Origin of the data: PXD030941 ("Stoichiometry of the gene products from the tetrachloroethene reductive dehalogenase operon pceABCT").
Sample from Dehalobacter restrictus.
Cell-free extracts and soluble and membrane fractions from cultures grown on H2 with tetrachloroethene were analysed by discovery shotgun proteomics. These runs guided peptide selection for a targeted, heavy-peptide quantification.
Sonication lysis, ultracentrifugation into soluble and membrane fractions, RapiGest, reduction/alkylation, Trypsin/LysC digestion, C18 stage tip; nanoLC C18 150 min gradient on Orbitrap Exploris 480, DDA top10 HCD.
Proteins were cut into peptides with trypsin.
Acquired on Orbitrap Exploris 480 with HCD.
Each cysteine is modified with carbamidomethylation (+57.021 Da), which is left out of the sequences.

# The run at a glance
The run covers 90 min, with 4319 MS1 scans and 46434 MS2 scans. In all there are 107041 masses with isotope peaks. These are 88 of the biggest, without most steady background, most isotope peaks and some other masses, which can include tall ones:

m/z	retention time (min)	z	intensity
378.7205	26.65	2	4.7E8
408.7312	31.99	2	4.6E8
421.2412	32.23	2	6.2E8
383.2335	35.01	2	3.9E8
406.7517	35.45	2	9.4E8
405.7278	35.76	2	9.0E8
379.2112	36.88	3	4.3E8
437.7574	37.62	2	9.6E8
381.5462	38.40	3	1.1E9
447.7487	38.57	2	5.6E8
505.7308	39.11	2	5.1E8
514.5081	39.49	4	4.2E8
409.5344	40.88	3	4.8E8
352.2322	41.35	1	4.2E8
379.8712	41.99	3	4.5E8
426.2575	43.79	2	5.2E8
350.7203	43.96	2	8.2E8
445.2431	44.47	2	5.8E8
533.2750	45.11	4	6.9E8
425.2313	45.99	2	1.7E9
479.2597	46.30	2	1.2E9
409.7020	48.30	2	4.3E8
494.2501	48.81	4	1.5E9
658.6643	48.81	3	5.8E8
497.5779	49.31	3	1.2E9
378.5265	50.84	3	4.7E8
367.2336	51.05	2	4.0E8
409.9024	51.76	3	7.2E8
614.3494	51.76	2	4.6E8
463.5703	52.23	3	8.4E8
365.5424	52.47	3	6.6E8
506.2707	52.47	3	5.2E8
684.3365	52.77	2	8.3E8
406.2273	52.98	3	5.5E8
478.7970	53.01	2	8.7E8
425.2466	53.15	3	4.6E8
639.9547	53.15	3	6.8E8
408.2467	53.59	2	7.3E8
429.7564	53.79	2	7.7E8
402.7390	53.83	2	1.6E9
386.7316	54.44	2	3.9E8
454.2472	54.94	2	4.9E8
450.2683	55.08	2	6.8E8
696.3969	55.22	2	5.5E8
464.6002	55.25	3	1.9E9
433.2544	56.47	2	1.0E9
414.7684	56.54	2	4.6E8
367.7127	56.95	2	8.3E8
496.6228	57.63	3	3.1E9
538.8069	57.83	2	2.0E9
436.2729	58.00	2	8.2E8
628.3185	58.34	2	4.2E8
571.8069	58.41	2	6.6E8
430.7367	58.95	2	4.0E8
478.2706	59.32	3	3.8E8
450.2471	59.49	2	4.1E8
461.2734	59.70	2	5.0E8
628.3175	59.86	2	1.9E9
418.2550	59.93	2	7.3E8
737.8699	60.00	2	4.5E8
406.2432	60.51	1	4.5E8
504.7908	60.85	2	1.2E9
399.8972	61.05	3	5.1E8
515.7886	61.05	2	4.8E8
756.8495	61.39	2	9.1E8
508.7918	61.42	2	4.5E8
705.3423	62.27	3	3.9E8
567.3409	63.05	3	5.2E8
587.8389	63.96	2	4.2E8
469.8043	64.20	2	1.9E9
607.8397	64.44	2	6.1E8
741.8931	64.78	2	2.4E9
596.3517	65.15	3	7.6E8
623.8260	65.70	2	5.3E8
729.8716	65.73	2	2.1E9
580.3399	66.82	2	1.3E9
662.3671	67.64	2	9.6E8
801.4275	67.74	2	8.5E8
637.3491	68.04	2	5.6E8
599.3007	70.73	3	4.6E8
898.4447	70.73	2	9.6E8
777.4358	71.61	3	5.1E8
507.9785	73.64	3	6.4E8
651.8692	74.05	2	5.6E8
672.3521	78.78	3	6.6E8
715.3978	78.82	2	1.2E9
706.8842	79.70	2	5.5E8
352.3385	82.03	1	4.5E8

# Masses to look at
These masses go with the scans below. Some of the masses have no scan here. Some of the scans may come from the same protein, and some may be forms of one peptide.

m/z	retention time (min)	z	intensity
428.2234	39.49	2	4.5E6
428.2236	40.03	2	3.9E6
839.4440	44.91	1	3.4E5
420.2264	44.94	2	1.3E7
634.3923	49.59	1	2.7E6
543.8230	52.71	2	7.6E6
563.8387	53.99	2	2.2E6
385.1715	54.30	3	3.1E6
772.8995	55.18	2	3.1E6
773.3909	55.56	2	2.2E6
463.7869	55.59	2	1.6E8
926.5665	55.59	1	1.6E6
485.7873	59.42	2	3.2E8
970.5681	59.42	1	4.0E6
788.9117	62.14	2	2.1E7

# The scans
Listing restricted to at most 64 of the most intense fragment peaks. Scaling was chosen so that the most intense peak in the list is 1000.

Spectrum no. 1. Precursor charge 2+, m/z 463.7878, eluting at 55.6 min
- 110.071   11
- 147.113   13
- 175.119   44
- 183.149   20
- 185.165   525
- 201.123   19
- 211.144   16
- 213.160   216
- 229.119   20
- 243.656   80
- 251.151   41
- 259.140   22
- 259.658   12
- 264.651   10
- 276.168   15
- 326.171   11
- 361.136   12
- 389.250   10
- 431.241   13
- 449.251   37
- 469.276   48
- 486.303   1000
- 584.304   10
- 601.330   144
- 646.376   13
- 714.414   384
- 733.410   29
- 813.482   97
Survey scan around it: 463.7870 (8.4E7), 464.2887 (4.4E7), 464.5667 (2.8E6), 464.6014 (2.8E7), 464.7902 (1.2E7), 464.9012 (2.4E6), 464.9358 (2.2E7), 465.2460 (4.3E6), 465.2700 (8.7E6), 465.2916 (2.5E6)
Ion assignments: y1 (175.119), int(PI-CO) (183.149), a2 (185.165), int(ID-CO) (201.123), int(PI) (211.144), b2 (213.160), int(ID) (229.119), y4++ (243.656), y2-NH3 (259.140), y2 (276.168), int(IDP) (326.171), y3 (389.250), y4-NH3 (469.276), y4 (486.303), y5-NH3 (584.304), y5 (601.330), y6 (714.414), y7 (813.482)
Putative peptide: IVIDPITR [firm, 99%]
Source protein: Nickel-dependent hydrogenase large subunit (GQ588_03000, A0A857DEJ3)

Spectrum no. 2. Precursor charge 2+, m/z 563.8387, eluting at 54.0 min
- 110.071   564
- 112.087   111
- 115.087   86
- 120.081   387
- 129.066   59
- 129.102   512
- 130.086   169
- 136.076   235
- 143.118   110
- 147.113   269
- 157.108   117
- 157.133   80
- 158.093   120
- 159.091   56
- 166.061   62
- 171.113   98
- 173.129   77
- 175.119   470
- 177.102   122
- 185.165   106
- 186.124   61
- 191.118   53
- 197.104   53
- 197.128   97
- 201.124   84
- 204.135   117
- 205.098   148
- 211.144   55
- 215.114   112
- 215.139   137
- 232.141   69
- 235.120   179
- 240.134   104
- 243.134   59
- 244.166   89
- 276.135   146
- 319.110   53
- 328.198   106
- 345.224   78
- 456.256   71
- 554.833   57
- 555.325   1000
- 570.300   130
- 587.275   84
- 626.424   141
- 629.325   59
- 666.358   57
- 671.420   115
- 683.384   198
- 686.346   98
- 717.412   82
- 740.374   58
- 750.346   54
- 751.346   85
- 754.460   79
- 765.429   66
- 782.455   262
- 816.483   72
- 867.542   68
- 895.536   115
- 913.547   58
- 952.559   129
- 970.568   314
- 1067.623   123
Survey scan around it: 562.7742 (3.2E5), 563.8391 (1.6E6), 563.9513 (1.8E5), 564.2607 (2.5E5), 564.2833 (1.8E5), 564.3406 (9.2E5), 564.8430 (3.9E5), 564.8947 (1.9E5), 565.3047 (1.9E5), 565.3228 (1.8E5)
Ion assignments: Imm-R-NH3 (112.087), y1-H2O (157.108), y1-NH3 (158.093), y1 (175.119), b2-NH3 (197.104), y2-NH3 (215.114), y2 (232.141), y3-NH3 (328.198), y3 (345.224), b4 (456.256), precursor-H2O++ (554.833), precursor-NH3++ (555.325), b5 (570.300), b6-NH3 (666.358), y6 (671.420), b6 (683.384), a7 (754.460), b7-NH3 (765.429), b7 (782.455), a8 (867.542), b8 (895.536), y8 (913.547), b9 (952.559), y9 (970.568)
Putative peptide: RGLENLVIGR [firm, 99%]
Source protein: Nickel-dependent hydrogenase large subunit (GQ588_03000, A0A857DEJ3)

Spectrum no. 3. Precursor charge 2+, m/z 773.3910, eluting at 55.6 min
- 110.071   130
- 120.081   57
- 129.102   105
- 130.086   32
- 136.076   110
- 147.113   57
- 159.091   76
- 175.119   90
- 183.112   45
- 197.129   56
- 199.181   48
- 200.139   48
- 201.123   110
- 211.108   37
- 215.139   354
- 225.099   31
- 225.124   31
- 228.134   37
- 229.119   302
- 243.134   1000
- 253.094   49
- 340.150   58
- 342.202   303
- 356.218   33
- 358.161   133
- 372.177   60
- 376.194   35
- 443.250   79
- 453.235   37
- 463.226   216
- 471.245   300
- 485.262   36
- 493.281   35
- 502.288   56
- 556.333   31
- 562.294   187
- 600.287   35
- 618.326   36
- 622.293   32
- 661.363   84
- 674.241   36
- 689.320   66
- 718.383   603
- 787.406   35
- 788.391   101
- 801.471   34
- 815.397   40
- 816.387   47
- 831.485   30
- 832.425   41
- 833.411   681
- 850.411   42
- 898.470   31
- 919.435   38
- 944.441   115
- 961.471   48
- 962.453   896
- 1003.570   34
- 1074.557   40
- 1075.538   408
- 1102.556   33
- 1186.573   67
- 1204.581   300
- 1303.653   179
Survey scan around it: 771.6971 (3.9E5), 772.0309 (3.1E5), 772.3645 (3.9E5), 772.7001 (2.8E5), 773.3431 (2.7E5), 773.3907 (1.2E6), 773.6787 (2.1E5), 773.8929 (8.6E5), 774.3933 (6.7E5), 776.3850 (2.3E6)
Ion assignments: y1 (175.119), int(EV-CO) (201.123), int(EV-H2O) (211.108), a2 (215.139), b2-H2O (225.124), int(EV) (229.119), b2 (243.134), int(EVE-H2O) (340.150), b3 (342.202), int(EVE) (358.161), int(EIE) (372.177), y3 (376.194), a4 (443.250), b4-H2O (453.235), y4 (463.226), b4 (471.245), y5 (562.294), y6 (661.363), y7 (718.383), y8-H2O (815.397), y8-NH3 (816.387), y8 (833.411), y9-H2O (944.441), y9 (962.453), y10 (1075.538), y11-H2O (1186.573), y11 (1204.581), y12 (1303.653)
Putative peptide: IEVEIEN(+0.98)GVVSNSR [firm, 99%]
Source protein: Nickel-dependent hydrogenase large subunit (GQ588_03000, A0A857DEJ3)

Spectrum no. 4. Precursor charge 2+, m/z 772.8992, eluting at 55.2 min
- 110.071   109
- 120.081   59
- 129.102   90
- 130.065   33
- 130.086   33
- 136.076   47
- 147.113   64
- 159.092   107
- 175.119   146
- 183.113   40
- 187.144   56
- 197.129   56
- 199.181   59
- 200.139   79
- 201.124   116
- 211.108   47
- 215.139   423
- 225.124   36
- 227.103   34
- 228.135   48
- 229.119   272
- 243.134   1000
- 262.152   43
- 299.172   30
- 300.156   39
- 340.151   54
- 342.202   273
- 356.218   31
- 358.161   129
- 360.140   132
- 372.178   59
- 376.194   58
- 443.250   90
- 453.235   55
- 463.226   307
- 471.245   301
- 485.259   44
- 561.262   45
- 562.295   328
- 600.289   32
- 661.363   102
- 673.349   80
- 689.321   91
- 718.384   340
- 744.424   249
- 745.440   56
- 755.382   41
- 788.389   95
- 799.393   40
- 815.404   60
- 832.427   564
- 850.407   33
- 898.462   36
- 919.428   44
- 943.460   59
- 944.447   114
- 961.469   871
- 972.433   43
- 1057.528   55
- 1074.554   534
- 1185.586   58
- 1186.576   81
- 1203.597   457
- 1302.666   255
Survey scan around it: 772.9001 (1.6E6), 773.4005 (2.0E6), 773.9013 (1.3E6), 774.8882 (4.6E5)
Compared with scan 3, this peptide measures about 0.98 Da lighter. Shared peaks include scan 3's b3, b4, y1, y3, y4, y5, y6 and y7. Shifted by that mass: that scan's y8 to 832.427, y9 to 961.469, y10 to 1074.554, y11 to 1203.597, y12 to 1302.666.
Ion assignments: y1 (175.119), int(EV-CO) (201.124), int(EV-H2O) (211.108), a2 (215.139), b2-H2O (225.124), int(EV) (229.119), b2 (243.134), y2 (262.152), int(EVE-H2O) (340.151), b3 (342.202), int(EVE) (358.161), int(EIE) (372.178), y3 (376.194), a4 (443.250), b4-H2O (453.235), y4 (463.226), b4 (471.245), y5 (562.295), y6 (661.363), y7 (718.384), y8-NH3 (815.404), y8 (832.427), y9-H2O (943.460), y9-NH3 (944.447), y9 (961.469), y10-NH3 (1057.528), y10 (1074.554), y11-H2O (1185.586), y11-NH3 (1186.576), y11 (1203.597), y12 (1302.666)
Putative peptide: IEVEIENGVVSNSR [firm, 99%]
Source protein: Nickel-dependent hydrogenase large subunit (GQ588_03000, A0A857DEJ3)

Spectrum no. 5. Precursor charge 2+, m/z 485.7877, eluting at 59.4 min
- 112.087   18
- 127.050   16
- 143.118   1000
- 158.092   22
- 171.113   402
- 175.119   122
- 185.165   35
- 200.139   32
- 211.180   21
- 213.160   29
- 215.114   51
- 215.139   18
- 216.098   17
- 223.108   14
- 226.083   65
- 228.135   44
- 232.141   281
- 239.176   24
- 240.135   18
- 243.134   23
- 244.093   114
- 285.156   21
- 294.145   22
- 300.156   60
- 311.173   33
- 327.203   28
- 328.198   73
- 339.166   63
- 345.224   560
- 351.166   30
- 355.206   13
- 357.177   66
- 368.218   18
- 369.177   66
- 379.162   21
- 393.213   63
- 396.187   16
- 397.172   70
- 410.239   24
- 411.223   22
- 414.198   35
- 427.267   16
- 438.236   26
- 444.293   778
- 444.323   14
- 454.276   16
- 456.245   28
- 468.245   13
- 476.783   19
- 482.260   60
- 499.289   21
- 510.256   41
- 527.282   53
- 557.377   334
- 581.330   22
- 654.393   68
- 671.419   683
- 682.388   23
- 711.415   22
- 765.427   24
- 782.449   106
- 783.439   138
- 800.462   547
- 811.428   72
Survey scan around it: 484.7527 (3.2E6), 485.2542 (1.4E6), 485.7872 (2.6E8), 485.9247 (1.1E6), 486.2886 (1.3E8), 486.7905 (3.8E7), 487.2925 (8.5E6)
Against scan 2, the neutral mass is about 156.10 Da lighter. Shared peaks include that scan's y1, y2, y3 and y6. Shifted by that mass: that scan's b4 to 300.156 (b3 here), b5 to 414.198 (b4 here), b6 to 527.282 (b5 here).
Ion assignments: Imm-R-NH3 (112.087), a2 (143.118), y1-NH3 (158.092), b2 (171.113), y1 (175.119), int(LV-CO) (185.165), int(NL-CO) (200.139), int(LV) (213.160), y2-NH3 (215.114), int(LE-CO) (215.139), int(EN-CO) (216.098), int(EN-H2O) (226.083), int(NL) (228.135), y2 (232.141), int(LE) (243.134), int(EN) (244.093), b3 (300.156), int(NLV) (327.203), y3-NH3 (328.198), int(LEN-H2O) (339.166), y3 (345.224), int(LEN) (357.177), b4-H2O (396.187), b4-NH3 (397.172), b4 (414.198), y4-NH3 (427.267), y4 (444.293), int(ENLV) (456.245), precursor-H2O++ (476.783), a5 (499.289), b5-NH3 (510.256), b5 (527.282), y5 (557.377), y6-NH3 (654.393), y6 (671.419), y7-H2O (782.449), y7-NH3 (783.439), y7 (800.462)
Putative peptide: GLENLVIGR [firm, 99%]
Source protein: Nickel-dependent hydrogenase large subunit (GQ588_03000, A0A857DEJ3)

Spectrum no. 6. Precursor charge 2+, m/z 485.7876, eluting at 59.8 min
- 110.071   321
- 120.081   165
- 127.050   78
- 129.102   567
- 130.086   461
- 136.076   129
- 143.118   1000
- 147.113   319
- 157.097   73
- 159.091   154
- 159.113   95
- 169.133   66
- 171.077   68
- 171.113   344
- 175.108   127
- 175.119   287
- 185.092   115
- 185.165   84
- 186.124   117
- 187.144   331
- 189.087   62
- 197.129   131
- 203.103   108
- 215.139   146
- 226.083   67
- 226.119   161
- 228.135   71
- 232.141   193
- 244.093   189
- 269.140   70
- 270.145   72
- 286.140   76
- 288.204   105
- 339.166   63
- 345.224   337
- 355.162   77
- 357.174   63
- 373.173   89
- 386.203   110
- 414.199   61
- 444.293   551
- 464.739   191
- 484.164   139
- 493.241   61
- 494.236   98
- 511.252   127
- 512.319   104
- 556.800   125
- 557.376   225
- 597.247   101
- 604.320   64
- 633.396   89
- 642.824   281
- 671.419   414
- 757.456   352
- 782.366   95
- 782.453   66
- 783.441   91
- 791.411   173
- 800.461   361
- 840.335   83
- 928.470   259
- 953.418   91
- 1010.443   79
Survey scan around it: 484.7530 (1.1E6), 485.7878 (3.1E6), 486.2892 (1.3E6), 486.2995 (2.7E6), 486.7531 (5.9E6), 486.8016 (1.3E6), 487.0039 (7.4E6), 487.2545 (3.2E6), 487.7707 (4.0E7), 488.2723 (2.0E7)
The same precursor as scan 5 and at about the same time. Recurring here: scan 5's b4, y1, y2, y3, y4, y5, y6 and y7.
Ion assignments: a2 (143.118), b2 (171.113), y1 (175.119), y2 (232.141), int(LEN-H2O) (339.166), y3 (345.224), int(LEN) (357.174), a4 (386.203), b4 (414.199), y4 (444.293), y5 (557.376), y6 (671.419), y7-H2O (782.453), y7-NH3 (783.441), y7 (800.461)
Putative peptide: GLENLVIGR [firm, 99%]
Source protein: Nickel-dependent hydrogenase large subunit (GQ588_03000, A0A857DEJ3)

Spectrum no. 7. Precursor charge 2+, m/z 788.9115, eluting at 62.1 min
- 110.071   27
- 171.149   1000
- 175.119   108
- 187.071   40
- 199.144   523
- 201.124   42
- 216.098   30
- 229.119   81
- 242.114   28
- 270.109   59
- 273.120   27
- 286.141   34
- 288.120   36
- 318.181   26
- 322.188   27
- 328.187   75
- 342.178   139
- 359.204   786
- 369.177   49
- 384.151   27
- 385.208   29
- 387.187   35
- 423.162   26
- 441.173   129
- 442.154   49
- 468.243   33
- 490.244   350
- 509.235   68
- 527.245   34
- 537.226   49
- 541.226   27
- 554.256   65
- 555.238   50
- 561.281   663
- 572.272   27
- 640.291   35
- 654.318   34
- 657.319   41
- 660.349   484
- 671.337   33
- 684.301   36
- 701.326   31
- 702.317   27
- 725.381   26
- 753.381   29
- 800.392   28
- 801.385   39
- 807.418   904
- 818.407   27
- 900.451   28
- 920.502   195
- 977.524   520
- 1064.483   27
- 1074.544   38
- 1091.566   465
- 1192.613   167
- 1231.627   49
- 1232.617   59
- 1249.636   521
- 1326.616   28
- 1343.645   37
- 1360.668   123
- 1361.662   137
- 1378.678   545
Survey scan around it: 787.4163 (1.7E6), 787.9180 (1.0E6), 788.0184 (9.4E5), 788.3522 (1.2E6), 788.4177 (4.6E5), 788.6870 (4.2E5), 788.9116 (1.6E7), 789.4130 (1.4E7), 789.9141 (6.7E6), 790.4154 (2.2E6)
Ion assignments: a2 (171.149), y1 (175.119), int(EG) (187.071), b2 (199.144), int(VE-CO) (201.124), int(TN) (216.098), int(VE) (229.119), int(EGT-H2O) (270.109), int(GTN) (273.120), int(VEG) (286.141), int(EGT) (288.120), int(GLF) (318.181), b3 (328.187), y3-NH3 (342.178), y3 (359.204), b4 (385.208), int(VEGT) (387.187), b5-H2O (468.243), y4 (490.244), y5 (561.281), b7-NH3 (640.291), b7 (657.319), y6 (660.349), b8-NH3 (753.381), y7 (807.418), b9-NH3 (900.451), y8 (920.502), y9 (977.524), y10-NH3 (1074.544), y10 (1091.566), y11 (1192.613), y12-H2O (1231.627), y12-NH3 (1232.617), y12 (1249.636), y13-H2O (1360.668), y13-NH3 (1361.662), y13 (1378.678)
Putative peptide: VVEGTNGLFVAMPSR [firm, 99%]

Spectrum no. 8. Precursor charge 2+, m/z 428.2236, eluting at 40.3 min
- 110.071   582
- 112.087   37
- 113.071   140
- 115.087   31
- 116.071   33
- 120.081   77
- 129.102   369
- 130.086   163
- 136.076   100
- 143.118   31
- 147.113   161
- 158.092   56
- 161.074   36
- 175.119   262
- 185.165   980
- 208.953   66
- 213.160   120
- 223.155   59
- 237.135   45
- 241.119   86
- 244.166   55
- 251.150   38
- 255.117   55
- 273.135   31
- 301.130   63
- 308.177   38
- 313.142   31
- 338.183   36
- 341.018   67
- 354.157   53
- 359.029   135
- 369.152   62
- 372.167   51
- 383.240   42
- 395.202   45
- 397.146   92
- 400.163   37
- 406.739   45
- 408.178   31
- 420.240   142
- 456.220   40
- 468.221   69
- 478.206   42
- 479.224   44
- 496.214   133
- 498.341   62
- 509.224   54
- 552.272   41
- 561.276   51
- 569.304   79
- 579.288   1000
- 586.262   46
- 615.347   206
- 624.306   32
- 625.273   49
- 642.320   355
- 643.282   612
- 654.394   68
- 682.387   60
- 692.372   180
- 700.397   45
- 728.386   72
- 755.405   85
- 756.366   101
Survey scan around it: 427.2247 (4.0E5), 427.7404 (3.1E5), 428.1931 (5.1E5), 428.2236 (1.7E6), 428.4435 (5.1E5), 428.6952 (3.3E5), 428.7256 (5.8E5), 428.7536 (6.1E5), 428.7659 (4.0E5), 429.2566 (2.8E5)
Ion assignments: Imm-R-NH3 (112.087), Imm-Y (136.076), y1-NH3 (158.092), y1 (175.119), a2 (185.165), b2 (213.160), y5-H2O++ (313.142), y2 (338.183), y5-CH4SO (579.288), y4 (586.262), y5-H2O (625.273), y5 (643.282), y6-CH4SO (692.372), y6 (756.366)
Putative peptide: VIGTM(+15.99)YR [firm, 99%]
Source protein: Nickel-dependent hydrogenase large subunit (GQ588_03000, A0A857DEJ3)

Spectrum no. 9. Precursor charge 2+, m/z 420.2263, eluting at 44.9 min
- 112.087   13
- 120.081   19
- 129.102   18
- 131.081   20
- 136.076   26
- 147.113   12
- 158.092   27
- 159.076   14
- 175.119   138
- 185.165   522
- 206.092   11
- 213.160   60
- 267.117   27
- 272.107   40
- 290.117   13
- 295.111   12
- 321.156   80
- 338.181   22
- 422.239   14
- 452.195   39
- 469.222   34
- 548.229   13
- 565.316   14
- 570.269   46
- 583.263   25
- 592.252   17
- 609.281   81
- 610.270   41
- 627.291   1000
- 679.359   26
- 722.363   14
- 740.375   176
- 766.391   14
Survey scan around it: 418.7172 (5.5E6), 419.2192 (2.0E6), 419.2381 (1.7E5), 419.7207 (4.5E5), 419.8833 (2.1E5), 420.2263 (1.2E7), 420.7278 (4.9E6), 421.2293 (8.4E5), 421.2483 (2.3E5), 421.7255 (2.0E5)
Compared with scan 8, this peptide measures about 15.99 Da lighter. Shared peaks include that scan's b2, y1 and y2. Moved by the same mass: that scan's y4 to 570.269, y5 to 627.291, y6 to 740.375.
Ion assignments: Imm-R-NH3 (112.087), int(GT-CO) (131.081), Imm-Y (136.076), y1-NH3 (158.092), int(GT) (159.076), y1 (175.119), a2 (185.165), b2 (213.160), int(MY-CO) (267.117), int(GTM-H2O) (272.107), int(GTM) (290.117), int(MY) (295.111), y2-NH3 (321.156), y2 (338.181), y3-NH3 (452.195), y3 (469.222), y4 (570.269), y5-H2O (609.281), y5-NH3 (610.270), y5 (627.291), y6-H2O (722.363), y6 (740.375)
Putative peptide: VIGTMYR [firm, 99%]
Source protein: Nickel-dependent hydrogenase large subunit (GQ588_03000, A0A857DEJ3)

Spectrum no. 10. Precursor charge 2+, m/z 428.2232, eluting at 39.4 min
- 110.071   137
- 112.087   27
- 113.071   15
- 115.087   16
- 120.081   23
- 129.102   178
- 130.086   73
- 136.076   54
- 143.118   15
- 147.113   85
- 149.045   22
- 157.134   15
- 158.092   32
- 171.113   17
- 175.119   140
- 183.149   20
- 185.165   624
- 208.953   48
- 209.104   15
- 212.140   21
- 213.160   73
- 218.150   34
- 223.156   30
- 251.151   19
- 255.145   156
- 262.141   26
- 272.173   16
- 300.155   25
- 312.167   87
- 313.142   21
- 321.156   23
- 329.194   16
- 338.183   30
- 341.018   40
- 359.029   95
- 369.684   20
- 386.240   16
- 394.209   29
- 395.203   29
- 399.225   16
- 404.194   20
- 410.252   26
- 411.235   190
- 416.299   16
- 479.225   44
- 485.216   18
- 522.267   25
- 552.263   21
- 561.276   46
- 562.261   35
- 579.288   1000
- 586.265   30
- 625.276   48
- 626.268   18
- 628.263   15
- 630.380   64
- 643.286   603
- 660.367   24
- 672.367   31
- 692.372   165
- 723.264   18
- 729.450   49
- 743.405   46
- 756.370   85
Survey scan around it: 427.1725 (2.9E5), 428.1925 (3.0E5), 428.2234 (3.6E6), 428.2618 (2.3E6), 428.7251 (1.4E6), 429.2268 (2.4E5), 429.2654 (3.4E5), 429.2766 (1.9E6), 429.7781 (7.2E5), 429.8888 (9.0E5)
Same precursor as scan 8. The peaks in common include scan 8's b2, y1, y2, y4, y5 and y6.
Ion assignments: Imm-R-NH3 (112.087), Imm-Y (136.076), y1-NH3 (158.092), y1 (175.119), a2 (185.165), b2 (213.160), y5-H2O++ (313.142), y2-NH3 (321.156), y2 (338.183), y6-H2O++ (369.684), y3 (485.216), y4-CH4SO (522.267), y5-CH4SO (579.288), y4 (586.265), y5-H2O (625.276), y5 (643.286), y6-CH4SO (692.372), y6 (756.370)
Putative peptide: VIGTM(+15.99)YR [firm, 99%]
Source protein: Nickel-dependent hydrogenase large subunit (GQ588_03000, A0A857DEJ3)

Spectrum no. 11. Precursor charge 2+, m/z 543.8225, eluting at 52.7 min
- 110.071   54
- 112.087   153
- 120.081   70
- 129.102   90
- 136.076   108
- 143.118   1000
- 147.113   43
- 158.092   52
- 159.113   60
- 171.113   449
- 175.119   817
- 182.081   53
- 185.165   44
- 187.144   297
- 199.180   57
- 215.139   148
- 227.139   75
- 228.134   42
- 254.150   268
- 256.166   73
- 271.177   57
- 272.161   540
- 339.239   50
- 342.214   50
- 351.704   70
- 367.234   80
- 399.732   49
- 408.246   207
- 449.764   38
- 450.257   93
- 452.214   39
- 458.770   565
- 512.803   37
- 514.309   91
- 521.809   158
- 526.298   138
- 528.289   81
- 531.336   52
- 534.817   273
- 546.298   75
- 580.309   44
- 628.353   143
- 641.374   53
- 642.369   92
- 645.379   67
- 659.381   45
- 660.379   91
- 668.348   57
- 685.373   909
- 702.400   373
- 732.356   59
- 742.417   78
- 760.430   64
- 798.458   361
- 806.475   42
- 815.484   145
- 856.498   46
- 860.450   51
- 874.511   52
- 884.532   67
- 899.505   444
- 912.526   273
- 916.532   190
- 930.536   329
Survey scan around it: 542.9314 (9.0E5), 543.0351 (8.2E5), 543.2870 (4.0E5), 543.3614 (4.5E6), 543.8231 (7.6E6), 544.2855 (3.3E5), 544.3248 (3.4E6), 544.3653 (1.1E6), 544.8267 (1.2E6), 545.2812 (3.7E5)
Ion assignments: none made
Putative peptide: no confident match

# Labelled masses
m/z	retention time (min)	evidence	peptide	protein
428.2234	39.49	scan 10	VIGTM(+15.99)YR	Nickel-dependent hydrogenase large subunit (A0A857DEJ3)
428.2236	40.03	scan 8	VIGTM(+15.99)YR	Nickel-dependent hydrogenase large subunit (A0A857DEJ3)
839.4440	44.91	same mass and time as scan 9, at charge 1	VIGTMYR	Nickel-dependent hydrogenase large subunit (A0A857DEJ3)
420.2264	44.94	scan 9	VIGTMYR	Nickel-dependent hydrogenase large subunit (A0A857DEJ3)
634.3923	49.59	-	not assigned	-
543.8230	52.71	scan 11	not assigned	-
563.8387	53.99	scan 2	RGLENLVIGR	Nickel-dependent hydrogenase large subunit (A0A857DEJ3)
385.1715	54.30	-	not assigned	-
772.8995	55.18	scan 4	IEVEIENGVVSNSR	Nickel-dependent hydrogenase large subunit (A0A857DEJ3)
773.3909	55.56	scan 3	IEVEIEN(+0.98)GVVSNSR	Nickel-dependent hydrogenase large subunit (A0A857DEJ3)
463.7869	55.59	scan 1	IVIDPITR	Nickel-dependent hydrogenase large subunit (A0A857DEJ3)
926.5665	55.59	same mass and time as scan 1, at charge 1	IVIDPITR	Nickel-dependent hydrogenase large subunit (A0A857DEJ3)
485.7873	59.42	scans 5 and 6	GLENLVIGR	Nickel-dependent hydrogenase large subunit (A0A857DEJ3)
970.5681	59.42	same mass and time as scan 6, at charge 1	GLENLVIGR	Nickel-dependent hydrogenase large subunit (A0A857DEJ3)
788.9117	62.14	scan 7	VVEGTNGLFVAMPSR	-

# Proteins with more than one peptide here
- Scans 1, 2, 3, 4, 5, 6, 8, 9 and 10: 5 peptides of Nickel-dependent hydrogenase large subunit (GQ588_03000, A0A857DEJ3). These scans cover residues 6-13 and 20-49 of its 521 residues.